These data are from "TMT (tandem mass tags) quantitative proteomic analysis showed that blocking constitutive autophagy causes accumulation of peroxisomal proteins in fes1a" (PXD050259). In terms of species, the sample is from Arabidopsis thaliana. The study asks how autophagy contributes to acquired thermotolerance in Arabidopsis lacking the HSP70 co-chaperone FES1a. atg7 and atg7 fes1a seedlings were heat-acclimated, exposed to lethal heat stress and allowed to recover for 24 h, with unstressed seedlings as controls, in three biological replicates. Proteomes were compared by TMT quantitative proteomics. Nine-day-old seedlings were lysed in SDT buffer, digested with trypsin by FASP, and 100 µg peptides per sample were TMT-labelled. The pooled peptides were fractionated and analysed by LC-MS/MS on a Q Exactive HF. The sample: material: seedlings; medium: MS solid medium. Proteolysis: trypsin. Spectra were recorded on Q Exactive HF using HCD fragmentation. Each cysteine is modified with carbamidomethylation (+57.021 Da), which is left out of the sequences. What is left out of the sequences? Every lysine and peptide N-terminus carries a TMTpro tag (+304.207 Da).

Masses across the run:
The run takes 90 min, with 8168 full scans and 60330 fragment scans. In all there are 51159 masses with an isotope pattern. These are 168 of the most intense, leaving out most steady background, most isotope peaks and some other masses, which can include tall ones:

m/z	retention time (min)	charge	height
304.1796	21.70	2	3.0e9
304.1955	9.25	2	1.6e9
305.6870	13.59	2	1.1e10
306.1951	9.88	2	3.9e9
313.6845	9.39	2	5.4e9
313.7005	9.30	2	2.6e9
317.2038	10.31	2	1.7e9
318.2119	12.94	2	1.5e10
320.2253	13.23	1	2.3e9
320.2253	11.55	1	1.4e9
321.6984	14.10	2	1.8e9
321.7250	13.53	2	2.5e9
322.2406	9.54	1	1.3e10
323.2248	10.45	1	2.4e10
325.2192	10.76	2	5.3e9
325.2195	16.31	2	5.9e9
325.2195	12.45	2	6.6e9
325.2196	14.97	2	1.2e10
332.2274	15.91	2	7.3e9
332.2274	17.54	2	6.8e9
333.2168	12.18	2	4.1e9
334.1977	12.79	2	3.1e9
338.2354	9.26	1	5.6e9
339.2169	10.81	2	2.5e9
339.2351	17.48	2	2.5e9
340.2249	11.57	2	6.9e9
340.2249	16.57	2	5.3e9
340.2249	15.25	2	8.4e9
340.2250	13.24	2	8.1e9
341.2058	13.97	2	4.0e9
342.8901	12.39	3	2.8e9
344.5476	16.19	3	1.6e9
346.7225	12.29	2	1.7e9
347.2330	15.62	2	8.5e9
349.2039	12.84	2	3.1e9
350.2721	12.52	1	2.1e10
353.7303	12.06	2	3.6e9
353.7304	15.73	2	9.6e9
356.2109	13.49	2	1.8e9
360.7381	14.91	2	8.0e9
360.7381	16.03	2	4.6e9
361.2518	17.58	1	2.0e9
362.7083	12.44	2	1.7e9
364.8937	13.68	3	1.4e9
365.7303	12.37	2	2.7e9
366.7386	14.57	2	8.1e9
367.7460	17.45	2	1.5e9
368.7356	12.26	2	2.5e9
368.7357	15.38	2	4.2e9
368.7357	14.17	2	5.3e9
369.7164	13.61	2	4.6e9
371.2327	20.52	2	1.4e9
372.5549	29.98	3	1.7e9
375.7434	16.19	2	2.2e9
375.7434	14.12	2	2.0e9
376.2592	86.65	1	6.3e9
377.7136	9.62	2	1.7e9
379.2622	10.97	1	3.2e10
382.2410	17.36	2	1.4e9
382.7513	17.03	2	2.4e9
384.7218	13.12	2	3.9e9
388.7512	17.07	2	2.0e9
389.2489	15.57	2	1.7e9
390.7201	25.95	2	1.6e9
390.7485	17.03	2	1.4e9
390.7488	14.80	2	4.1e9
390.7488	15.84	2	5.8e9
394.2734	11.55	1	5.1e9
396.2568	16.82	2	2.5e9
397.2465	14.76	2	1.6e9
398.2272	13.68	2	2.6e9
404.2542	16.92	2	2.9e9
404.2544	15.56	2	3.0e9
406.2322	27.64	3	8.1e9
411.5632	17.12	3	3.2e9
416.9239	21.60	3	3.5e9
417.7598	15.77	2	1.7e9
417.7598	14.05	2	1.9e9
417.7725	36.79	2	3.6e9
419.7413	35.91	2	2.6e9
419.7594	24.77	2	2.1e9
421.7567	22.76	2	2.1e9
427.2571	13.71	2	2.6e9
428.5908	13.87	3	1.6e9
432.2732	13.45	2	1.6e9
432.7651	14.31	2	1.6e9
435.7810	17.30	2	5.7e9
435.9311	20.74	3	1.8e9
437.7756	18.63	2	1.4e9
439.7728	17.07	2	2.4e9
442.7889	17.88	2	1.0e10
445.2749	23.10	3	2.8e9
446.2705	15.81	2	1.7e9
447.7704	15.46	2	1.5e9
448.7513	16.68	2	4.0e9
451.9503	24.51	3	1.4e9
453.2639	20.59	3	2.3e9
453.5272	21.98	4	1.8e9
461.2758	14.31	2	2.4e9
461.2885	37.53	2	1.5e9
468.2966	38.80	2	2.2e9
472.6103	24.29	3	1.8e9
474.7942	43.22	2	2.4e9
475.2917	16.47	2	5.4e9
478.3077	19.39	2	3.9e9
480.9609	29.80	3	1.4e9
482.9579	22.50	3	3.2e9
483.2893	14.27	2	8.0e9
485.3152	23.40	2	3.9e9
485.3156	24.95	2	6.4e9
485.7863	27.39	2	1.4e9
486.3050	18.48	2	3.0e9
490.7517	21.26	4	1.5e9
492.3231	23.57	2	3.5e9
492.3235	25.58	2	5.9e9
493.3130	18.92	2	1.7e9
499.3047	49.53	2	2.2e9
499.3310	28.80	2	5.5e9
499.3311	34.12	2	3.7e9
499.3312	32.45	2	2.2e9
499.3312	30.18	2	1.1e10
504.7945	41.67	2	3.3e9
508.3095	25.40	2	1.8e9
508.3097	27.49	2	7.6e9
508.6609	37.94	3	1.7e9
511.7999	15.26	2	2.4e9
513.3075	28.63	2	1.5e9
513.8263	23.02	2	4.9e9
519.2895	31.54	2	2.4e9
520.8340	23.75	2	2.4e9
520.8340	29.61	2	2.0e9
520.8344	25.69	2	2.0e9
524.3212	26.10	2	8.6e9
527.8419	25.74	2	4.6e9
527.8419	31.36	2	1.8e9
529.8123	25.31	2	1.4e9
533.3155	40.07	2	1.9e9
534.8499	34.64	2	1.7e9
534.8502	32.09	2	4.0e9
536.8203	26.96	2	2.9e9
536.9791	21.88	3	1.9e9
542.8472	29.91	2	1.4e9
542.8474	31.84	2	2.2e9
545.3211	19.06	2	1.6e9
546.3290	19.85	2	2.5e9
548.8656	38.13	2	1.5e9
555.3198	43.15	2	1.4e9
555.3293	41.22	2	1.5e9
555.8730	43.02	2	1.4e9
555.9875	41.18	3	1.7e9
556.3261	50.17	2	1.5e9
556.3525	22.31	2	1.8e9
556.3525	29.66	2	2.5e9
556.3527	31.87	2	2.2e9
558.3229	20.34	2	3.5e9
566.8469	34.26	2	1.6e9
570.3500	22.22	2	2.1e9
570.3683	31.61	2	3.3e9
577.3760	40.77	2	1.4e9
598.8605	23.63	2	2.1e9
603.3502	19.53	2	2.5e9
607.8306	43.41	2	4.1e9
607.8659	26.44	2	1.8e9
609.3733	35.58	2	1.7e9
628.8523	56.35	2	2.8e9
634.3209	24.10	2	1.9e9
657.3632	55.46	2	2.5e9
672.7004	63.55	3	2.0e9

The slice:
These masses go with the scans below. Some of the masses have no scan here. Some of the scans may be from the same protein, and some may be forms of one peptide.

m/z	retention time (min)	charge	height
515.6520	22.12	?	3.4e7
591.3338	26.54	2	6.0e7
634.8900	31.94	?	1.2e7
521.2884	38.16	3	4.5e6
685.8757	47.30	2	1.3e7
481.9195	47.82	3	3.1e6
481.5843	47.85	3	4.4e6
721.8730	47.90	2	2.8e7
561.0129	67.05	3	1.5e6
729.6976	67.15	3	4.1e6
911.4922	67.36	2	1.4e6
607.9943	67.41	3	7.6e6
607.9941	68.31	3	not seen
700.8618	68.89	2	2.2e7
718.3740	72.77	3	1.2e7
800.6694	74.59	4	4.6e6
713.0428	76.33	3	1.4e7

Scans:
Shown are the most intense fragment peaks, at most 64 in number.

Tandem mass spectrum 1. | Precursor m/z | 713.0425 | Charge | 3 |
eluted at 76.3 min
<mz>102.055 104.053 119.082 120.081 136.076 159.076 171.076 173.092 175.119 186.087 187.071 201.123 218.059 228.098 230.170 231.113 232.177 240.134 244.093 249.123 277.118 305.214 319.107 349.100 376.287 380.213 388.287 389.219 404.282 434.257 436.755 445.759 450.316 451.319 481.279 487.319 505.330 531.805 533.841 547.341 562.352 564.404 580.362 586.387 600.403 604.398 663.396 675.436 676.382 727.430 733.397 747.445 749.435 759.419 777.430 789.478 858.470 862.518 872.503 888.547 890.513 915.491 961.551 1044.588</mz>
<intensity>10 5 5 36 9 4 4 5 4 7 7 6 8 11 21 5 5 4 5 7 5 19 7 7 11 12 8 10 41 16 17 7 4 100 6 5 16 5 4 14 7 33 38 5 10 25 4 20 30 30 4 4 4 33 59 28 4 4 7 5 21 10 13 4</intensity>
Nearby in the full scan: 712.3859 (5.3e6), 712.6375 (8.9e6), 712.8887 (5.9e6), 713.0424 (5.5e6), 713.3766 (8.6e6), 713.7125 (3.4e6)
Peak assignments: {"451.319": "y1", "580.362": "y2", "727.430": "y3", "858.470": "y4", "915.491": "y5", "434.257": "b1", "547.341": "b2", "676.382": "b3", "777.430": "b4", "890.513": "b5", "961.551": "b6", "562.352": "y2-H2O", "759.419": "b4-H2O", "872.503": "b5-H2O", "1044.588": "b7-H2O", "749.435": "a4", "862.518": "a5", "173.092": "int. AT", "218.059": "int. CG", "249.123": "int. FE-CO", "277.118": "int. FE", "319.107": "int. TCG", "349.100": "int. CGM", "102.055": "immonium E", "104.053": "immonium M", "120.081": "immonium F", "305.214": "tag ion"}
Proposed peptide: ELETLATCGMFEK (confidence 99%)
From: Protein TOC75-3, chloroplastic (TOC75-3, Q9STE8)
Probably co-isolated: VTVANVESGGEFTVSSADDILK, 4+, precursor 712.39. Ions: b2 505.330, y2 564.404, b3 604.398, b4 675.436, b5 789.478, b6 888.547

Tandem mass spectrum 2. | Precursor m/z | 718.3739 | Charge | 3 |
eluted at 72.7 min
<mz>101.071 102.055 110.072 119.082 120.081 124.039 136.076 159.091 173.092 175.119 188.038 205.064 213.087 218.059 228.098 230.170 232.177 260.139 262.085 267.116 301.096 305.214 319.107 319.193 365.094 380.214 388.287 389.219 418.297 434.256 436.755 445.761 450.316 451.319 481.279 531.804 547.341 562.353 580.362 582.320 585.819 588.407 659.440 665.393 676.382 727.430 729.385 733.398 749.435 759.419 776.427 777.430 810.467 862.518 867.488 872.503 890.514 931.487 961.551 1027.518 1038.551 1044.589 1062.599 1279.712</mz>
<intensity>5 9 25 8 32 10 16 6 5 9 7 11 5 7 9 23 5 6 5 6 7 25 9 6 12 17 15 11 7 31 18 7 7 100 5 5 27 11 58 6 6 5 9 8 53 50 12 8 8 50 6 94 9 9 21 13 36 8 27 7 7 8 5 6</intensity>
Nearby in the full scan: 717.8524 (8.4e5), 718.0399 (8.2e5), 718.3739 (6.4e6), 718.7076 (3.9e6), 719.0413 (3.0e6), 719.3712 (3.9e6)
Compared with scan 1, the neutral mass is about 15.99 Da heavier. The peaks in common include that scan's b2, b3, b4, b5, b6, y1, y2 and y3. Shifted by that mass: that scan's y5 to 931.487.
Peak assignments: {"451.319": "y1", "580.362": "y2", "727.430": "y3", "931.487": "y5", "434.256": "b1", "547.341": "b2", "676.382": "b3", "777.430": "b4", "890.514": "b5", "961.551": "b6", "1062.599": "b7", "562.353": "y2-H2O", "810.467": "y4-CH4SO", "867.488": "y5-CH4SO", "1027.518": "y6-CH4SO", "759.419": "b4-H2O", "872.503": "b5-H2O", "1044.589": "b7-H2O", "749.435": "a4", "862.518": "a5", "173.092": "int. AT", "205.064": "int. GM(ox)", "218.059": "int. CG", "262.085": "int. TC", "301.096": "int. TCG-H2O", "319.107": "int. TCG", "365.094": "int. CGM(ox)", "102.055": "immonium E", "120.081": "immonium F", "305.214": "tag ion"}
Proposed peptide: ELETLATCGM(ox)FEK (confidence 99%)
From: Protein TOC75-3, chloroplastic (TOC75-3, Q9STE8)

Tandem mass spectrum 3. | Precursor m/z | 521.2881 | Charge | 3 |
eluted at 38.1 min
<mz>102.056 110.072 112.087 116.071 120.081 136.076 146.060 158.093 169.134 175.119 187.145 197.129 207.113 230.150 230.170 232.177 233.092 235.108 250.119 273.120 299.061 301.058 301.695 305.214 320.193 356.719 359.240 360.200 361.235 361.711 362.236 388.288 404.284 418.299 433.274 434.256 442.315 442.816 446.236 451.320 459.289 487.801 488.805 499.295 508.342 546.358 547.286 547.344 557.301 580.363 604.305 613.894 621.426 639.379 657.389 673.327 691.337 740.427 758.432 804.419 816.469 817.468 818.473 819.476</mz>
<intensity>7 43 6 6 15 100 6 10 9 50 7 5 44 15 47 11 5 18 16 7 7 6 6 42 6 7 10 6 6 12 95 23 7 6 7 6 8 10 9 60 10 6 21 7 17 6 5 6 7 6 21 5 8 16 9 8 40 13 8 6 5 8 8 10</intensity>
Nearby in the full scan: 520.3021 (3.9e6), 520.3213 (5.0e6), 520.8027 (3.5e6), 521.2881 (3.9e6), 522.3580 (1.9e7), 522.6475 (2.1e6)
Peak assignments: {"175.119": "y1", "446.236": "y4", "547.286": "y5", "604.305": "y6", "691.337": "y7", "804.419": "y8", "362.236": "b1", "459.289": "b2", "657.389": "b4", "758.432": "b5", "158.093": "y1-NH3", "273.120": "y2-NH3", "673.327": "y7-H2O", "639.379": "b4-H2O", "740.427": "b5-H2O", "112.087": "immonium R-NH3", "305.214": "tag ion"}
Proposed peptide: GPPTTLSGTGVDR (confidence 99%)
From: Protein TOC75-3, chloroplastic (TOC75-3, Q9STE8)

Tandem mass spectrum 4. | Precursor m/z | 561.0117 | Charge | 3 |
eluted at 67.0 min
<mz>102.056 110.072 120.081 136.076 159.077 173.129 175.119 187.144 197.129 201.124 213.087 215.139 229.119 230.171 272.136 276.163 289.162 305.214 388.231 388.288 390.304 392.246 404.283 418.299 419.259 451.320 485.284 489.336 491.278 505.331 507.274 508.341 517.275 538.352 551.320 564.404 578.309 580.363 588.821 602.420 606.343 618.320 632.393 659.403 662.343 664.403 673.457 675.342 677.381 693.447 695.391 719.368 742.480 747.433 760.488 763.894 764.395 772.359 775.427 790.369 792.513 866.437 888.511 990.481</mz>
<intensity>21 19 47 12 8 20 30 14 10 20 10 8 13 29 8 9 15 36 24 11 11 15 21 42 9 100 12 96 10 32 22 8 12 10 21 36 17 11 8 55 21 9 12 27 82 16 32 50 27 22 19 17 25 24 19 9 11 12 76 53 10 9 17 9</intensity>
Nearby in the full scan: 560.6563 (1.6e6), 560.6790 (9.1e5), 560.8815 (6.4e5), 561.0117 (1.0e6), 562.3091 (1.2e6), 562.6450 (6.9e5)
Peak assignments: {"451.320": "y1", "564.404": "y2", "693.447": "y3", "792.513": "y4", "538.352": "y7²⁺", "419.259": "b1", "662.343": "b4", "775.427": "b5", "888.511": "b6", "747.433": "a5", "102.056": "immonium E", "305.214": "tag ion"}
Proposed peptide: NEGGIIVEIK via the M+1 peak (confidence 99%)
From: Protein TOC75-3, chloroplastic (TOC75-3, Q9STE8)

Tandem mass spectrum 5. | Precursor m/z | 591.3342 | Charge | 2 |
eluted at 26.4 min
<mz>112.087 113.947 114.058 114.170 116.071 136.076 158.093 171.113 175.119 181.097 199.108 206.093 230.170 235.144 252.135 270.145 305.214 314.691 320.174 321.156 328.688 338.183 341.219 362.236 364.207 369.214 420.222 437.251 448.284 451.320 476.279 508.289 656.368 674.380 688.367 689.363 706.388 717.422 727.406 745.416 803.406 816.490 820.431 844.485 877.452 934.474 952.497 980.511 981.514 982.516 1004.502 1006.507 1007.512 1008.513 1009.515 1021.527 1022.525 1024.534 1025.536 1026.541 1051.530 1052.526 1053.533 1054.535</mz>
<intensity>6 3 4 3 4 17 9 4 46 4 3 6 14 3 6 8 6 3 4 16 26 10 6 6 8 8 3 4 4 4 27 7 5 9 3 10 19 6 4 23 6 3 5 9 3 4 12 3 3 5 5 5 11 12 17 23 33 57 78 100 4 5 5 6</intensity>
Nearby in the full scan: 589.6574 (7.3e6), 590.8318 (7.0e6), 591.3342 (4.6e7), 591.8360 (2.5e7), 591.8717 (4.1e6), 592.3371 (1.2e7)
Peak assignments: {"175.119": "y1", "338.183": "y2", "437.251": "y3", "508.289": "y4", "706.388": "y6", "820.431": "y7", "362.236": "b1", "476.279": "b2", "674.380": "b4", "745.416": "b5", "844.485": "b6", "158.093": "y1-NH3", "320.174": "y2-H2O", "321.156": "y2-NH3", "420.222": "y3-NH3", "689.363": "y6-NH3", "803.406": "y7-NH3", "656.368": "b4-H2O", "727.406": "b5-H2O", "448.284": "a2", "717.422": "a5", "816.490": "a6", "252.135": "int. PTA-H2O", "270.145": "int. PTA", "369.214": "int. PTAV", "112.087": "immonium R-NH3", "136.076": "immonium Y", "305.214": "tag ion"}
Proposed peptide: GNPTAVYR (confidence 99%)
From: Protein TOC75-3, chloroplastic (TOC75-3, Q9STE8)

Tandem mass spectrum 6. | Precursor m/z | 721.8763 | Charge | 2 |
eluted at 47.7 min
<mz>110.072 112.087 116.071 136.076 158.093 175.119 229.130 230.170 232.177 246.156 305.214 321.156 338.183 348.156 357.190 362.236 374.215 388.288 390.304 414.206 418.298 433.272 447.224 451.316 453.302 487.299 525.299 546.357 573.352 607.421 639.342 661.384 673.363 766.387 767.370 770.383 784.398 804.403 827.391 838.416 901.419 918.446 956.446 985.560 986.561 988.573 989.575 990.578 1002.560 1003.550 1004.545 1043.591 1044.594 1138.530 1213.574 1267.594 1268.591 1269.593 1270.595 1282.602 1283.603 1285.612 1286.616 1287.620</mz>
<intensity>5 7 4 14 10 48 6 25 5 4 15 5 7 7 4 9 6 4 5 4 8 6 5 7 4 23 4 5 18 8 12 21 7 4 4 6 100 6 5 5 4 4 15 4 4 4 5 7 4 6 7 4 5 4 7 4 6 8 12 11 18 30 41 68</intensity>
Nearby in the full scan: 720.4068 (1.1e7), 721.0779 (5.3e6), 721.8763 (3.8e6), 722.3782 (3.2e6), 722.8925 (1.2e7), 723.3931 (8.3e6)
Peak assignments: {"175.119": "y1", "246.156": "y2", "374.215": "y4", "487.299": "y5", "673.363": "y7", "804.403": "y8", "918.446": "y9", "362.236": "b1", "525.299": "b2", "639.342": "b3", "770.383": "b4", "956.446": "b6", "158.093": "y1-NH3", "229.130": "y2-NH3", "357.190": "y4-NH3", "901.419": "y9-NH3", "112.087": "immonium R-NH3", "136.076": "immonium Y", "305.214": "tag ion"}
Proposed peptide: GYNMGELGAAR (confidence 99%)
From: Protein TOC75-3, chloroplastic (TOC75-3, Q9STE8)

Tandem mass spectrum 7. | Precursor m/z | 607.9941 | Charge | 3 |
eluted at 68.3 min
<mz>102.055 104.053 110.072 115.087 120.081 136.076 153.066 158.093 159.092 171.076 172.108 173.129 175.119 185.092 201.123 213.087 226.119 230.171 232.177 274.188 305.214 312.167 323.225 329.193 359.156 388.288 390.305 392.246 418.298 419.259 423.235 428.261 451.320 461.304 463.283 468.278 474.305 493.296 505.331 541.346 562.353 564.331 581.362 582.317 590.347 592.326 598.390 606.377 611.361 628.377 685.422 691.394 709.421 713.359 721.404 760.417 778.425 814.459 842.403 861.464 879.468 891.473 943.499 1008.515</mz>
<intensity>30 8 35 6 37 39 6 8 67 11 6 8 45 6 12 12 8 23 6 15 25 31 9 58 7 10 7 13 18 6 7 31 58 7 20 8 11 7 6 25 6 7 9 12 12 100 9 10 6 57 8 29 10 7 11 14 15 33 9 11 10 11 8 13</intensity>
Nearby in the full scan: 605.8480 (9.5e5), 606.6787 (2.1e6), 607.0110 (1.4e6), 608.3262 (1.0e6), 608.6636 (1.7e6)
Peak assignments: {"175.119": "y1", "329.193": "y3", "428.261": "y4", "541.346": "y5", "628.377": "y6", "814.459": "y7", "943.499": "y8", "392.246": "b1", "463.283": "b2", "592.326": "b3", "691.394": "b4", "778.425": "b5", "879.468": "b6", "1008.515": "b7", "158.093": "y1-NH3", "312.167": "y3-NH3", "760.417": "b5-H2O", "861.464": "b6-H2O", "564.331": "a3", "173.129": "int. SI-CO", "201.123": "int. SI", "102.055": "immonium E", "159.092": "immonium W", "305.214": "tag ion"}
Proposed peptide: SAEVSTEWSIVPGR (confidence 99%)
From: Protein TOC75-3, chloroplastic (TOC75-3, Q9STE8)

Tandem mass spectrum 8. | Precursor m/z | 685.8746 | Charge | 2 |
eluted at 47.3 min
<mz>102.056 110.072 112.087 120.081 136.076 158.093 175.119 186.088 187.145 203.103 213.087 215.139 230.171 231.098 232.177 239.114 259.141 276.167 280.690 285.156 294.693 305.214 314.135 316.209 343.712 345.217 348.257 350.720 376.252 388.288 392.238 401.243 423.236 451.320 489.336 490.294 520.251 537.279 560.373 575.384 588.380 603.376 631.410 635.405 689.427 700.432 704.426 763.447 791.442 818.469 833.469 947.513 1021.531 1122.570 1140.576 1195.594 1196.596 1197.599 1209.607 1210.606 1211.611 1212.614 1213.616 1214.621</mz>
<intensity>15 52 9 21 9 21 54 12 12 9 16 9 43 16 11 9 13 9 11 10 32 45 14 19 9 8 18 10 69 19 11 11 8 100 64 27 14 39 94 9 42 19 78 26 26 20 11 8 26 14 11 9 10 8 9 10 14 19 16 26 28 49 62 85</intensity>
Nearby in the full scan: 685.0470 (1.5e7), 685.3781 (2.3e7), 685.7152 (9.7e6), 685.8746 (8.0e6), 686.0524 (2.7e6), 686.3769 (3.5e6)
Peak assignments: {"175.119": "y1", "276.167": "y2", "423.236": "y3", "537.279": "y4", "376.252": "b1", "490.294": "b2", "603.376": "b3", "704.426": "b4", "833.469": "b5", "947.513": "b6", "158.093": "y1-NH3", "259.141": "y2-NH3", "520.251": "y4-NH3", "348.257": "a1", "575.384": "a3", "102.056": "immonium E", "112.087": "immonium R-NH3", "120.081": "immonium F", "305.214": "tag ion"}
Proposed peptide: ANITENFTR via the M+1 peak (confidence 99%)
From: Protein TOC75-3, chloroplastic (TOC75-3, Q9STE8)

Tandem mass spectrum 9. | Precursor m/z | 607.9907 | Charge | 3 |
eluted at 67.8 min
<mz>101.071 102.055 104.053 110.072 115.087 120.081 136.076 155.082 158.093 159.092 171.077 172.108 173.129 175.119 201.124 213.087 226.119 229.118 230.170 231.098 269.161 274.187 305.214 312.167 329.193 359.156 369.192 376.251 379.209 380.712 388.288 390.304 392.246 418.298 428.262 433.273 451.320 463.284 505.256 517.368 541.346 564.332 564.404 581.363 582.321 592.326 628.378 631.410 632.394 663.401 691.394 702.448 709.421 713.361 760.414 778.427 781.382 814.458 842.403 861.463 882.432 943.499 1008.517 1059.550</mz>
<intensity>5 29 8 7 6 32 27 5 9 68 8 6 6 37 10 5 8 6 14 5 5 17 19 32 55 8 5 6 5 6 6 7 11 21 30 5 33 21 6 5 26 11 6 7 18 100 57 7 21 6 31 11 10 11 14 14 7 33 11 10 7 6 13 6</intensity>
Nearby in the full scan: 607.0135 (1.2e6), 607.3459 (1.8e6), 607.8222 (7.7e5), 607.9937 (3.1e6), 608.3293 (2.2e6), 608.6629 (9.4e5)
The same precursor as scan 7. Recurring here: that scan's b7, y1, y3, y4, y5, y6, y7 and y8.
Peak assignments: {"175.119": "y1", "329.193": "y3", "428.262": "y4", "541.346": "y5", "628.378": "y6", "814.458": "y7", "943.499": "y8", "392.246": "b1", "463.284": "b2", "592.326": "b3", "691.394": "b4", "778.427": "b5", "1008.517": "b7", "158.093": "y1-NH3", "312.167": "y3-NH3", "760.414": "b5-H2O", "861.463": "b6-H2O", "564.332": "a3", "663.401": "a4", "155.082": "int. PG", "173.129": "int. SI-CO", "201.124": "int. SI", "213.087": "int. TE-H2O", "229.118": "int. EV", "231.098": "int. TE", "102.055": "immonium E", "159.092": "immonium W", "305.214": "tag ion"}
Proposed peptide: SAEVSTEWSIVPGR (confidence 90%)
From: Protein TOC75-3, chloroplastic (TOC75-3, Q9STE8)

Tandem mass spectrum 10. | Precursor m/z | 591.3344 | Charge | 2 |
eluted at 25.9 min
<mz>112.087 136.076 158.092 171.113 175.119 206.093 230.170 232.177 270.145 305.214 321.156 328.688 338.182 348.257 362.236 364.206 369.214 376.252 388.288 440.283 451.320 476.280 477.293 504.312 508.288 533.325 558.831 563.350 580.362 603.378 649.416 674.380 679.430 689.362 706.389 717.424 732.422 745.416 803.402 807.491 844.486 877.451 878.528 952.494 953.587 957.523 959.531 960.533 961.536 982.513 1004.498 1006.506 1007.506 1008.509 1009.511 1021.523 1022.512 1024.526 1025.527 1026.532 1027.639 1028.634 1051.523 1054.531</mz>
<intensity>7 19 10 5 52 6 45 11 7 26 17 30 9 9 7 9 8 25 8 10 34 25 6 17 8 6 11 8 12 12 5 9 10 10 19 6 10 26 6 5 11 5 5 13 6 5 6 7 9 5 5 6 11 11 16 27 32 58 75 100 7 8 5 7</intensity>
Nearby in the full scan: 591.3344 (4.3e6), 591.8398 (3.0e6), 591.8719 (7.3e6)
The same precursor as scan 5. The peaks in common include that scan's b2, b4, b5, b6, y1, y2, y4 and y6.
Peak assignments: {"175.119": "y1", "338.182": "y2", "508.288": "y4", "706.389": "y6", "362.236": "b1", "476.280": "b2", "674.380": "b4", "745.416": "b5", "844.486": "b6", "158.092": "y1-NH3", "321.156": "y2-NH3", "689.362": "y6-NH3", "803.402": "y7-NH3", "717.424": "a5", "270.145": "int. PTA", "369.214": "int. PTAV", "112.087": "immonium R-NH3", "136.076": "immonium Y", "305.214": "tag ion"}
Proposed peptide: GNPTAVYR (confidence 99%)
From: Protein TOC75-3, chloroplastic (TOC75-3, Q9STE8)

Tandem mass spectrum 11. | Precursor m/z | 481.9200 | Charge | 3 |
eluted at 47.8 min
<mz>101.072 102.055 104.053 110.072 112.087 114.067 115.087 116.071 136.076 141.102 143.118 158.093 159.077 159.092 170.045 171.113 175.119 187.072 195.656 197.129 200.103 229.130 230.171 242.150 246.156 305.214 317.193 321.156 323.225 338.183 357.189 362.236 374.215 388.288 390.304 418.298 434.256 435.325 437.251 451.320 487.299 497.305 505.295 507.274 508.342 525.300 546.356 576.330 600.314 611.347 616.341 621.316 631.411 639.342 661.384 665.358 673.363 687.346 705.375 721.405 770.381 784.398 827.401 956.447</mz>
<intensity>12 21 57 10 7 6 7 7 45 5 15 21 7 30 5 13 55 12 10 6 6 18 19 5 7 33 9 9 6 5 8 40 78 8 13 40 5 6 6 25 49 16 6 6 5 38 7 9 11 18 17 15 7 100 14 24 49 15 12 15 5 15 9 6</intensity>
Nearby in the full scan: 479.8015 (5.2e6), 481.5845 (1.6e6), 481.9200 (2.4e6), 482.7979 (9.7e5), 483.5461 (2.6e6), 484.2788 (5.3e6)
Peak assignments: {"175.119": "y1", "246.156": "y2", "317.193": "y3", "374.215": "y4", "487.299": "y5", "616.341": "y6", "673.363": "y7", "362.236": "b1", "525.300": "b2", "639.342": "b3", "770.381": "b4", "827.401": "b5", "956.447": "b6", "158.093": "y1-NH3", "229.130": "y2-NH3", "357.189": "y4-NH3", "497.305": "a2", "611.347": "a3", "143.118": "int. LG-CO", "159.077": "int. GE-CO", "171.113": "int. LG", "187.072": "int. GE", "200.103": "int. GAA", "242.150": "int. LGA", "102.055": "immonium E", "104.053": "immonium M", "112.087": "immonium R-NH3", "136.076": "immonium Y", "305.214": "tag ion"}
Proposed peptide: GYNMGELGAAR via the M+1 peak (confidence 99%)
From: Protein TOC75-3, chloroplastic (TOC75-3, Q9STE8)

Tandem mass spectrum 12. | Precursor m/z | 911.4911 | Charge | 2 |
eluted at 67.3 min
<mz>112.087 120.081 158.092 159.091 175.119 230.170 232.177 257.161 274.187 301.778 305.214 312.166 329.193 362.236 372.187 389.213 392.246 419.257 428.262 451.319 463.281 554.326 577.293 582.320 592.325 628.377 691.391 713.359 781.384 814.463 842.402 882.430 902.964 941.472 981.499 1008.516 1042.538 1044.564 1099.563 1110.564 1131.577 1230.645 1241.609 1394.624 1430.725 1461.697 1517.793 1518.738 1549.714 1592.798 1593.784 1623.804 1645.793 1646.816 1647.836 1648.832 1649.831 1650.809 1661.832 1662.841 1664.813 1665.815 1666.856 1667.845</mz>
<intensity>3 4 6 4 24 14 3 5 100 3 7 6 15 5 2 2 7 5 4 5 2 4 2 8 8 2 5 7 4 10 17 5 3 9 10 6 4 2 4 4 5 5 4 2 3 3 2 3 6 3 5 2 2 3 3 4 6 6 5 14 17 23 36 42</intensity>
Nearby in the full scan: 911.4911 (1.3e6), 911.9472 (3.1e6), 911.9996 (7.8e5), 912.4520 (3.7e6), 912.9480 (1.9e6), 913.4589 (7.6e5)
Same neutral mass as scan 7, in a different charge state. The peaks in common include that scan's b3, b4, b7, y1, y3, y4, y6 and y7.
Peak assignments: {"175.119": "y1", "329.193": "y3", "428.262": "y4", "628.377": "y6", "814.463": "y7", "1131.577": "y10", "1230.645": "y11", "1430.725": "y13", "392.246": "b1", "463.281": "b2", "592.325": "b3", "691.391": "b4", "1008.516": "b7", "158.092": "y1-NH3", "312.166": "y3-NH3", "902.964": "precursor-NH3²⁺", "112.087": "immonium R-NH3", "159.091": "immonium W", "305.214": "tag ion"}
Proposed peptide: SAEVSTEWSIVPGR (confidence 99%)
From: Protein TOC75-3, chloroplastic (TOC75-3, Q9STE8)
Probably co-isolated: GGYMEVTGFTSDVR, 2+, precursor 911.95. Ions: y2 274.187, y3 389.213, b2 419.257, y5 577.293, b3 582.320, b4 713.359, y7 781.384, b5 842.402, y8 882.430, b6 941.472, y9 981.499, b12 1549.714

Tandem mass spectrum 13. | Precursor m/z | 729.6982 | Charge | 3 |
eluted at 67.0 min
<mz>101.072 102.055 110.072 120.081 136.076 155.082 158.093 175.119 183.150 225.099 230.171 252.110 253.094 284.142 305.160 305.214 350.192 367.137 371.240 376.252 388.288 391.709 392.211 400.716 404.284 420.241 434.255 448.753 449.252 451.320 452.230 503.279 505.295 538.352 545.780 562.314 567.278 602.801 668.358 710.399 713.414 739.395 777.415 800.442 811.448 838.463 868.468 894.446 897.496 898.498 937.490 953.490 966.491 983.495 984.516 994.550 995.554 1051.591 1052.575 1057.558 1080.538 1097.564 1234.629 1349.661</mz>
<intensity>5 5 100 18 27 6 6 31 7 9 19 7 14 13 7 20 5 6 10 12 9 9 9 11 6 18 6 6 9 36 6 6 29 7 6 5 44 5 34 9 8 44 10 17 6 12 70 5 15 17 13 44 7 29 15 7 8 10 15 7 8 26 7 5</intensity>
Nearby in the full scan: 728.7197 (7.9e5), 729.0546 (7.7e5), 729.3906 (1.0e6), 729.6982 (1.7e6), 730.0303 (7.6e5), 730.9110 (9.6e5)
Peak assignments: {"175.119": "y1", "710.399": "y6", "811.448": "y7", "868.468": "y8", "983.495": "y9", "376.252": "b1", "505.295": "b2", "668.358": "b3", "739.395": "b4", "838.463": "b5", "953.490": "b6", "545.780": "b7²⁺", "602.801": "b8²⁺", "158.093": "y1-NH3", "305.160": "y2-NH3", "452.230": "y3-NH3", "225.099": "int. DH-CO", "252.110": "int. HN", "253.094": "int. DH", "367.137": "int. DHN", "102.055": "immonium E", "110.072": "immonium H", "120.081": "immonium F", "136.076": "immonium Y", "305.214": "tag ion"}
Proposed peptide: AEYAVDHNN(deam)GTGALFFR (confidence 99%)
From: Protein TOC75-3, chloroplastic (TOC75-3, Q9STE8)

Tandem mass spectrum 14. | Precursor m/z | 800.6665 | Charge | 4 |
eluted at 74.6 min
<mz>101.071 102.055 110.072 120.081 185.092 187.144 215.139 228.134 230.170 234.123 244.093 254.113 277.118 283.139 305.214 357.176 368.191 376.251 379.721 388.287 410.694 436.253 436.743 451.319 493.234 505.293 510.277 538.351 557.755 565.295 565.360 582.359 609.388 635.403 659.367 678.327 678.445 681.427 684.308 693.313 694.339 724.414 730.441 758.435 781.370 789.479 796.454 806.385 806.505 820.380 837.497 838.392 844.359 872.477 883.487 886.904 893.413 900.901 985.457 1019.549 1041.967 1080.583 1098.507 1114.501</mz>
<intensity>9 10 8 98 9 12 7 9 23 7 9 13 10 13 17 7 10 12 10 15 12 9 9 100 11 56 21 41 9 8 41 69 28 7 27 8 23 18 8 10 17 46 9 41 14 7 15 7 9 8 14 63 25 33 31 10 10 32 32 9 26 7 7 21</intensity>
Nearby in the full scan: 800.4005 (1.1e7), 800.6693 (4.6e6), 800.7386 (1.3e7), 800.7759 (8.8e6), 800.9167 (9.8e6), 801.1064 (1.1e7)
Peak assignments: {"451.319": "y1", "565.360": "y2", "678.445": "y3", "806.505": "y4", "678.327": "b3", "806.385": "b4", "893.413": "b5", "844.359": "b12²⁺", "900.901": "b13²⁺", "1041.967": "b16²⁺", "1098.507": "b17²⁺", "789.479": "y4-NH3", "283.139": "int. PAN", "101.071": "immonium Q", "102.055": "immonium E", "110.072": "immonium H", "305.214": "tag ion"}
Proposed peptide: DEEQSPDWDSHGLPANIVVQLNK (confidence 99%)
From: Protein TOC75-3, chloroplastic (TOC75-3, Q9STE8)

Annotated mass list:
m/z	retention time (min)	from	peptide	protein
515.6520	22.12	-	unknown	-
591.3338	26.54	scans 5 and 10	GNPTAVYR	TOC75-3
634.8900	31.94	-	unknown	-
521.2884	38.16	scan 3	GPPTTLSGTGVDR	TOC75-3
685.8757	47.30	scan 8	ANITENFTR via the M+1 peak	TOC75-3
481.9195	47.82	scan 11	GYNMGELGAAR via the M+1 peak	TOC75-3
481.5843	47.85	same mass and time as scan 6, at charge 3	GYNMGELGAAR	TOC75-3
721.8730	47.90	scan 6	GYNMGELGAAR	TOC75-3
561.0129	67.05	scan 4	NEGGIIVEIK via the M+1 peak	TOC75-3
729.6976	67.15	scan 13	AEYAVDHNN(deam)GTGALFFR	TOC75-3
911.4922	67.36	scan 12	SAEVSTEWSIVPGR	TOC75-3
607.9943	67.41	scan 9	SAEVSTEWSIVPGR	TOC75-3
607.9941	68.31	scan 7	SAEVSTEWSIVPGR	TOC75-3
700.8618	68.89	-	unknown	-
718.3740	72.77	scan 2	ELETLATCGM(ox)FEK	TOC75-3
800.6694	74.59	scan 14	DEEQSPDWDSHGLPANIVVQLNK	TOC75-3
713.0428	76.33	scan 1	ELETLATCGMFEK	TOC75-3

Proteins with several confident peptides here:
- Scans 1, 2, 3, 4, 5, 6, 7, 8, 9, 10, 11, 12, 13 and 14: 9 peptides of Protein TOC75-3, chloroplastic (TOC75-3, Q9STE8). These scans cover residues 141-163, 212-224, 435-444, 452-465, 567-575, 614-626, 725-735, 771-778 and 797-813 of its 818 residues.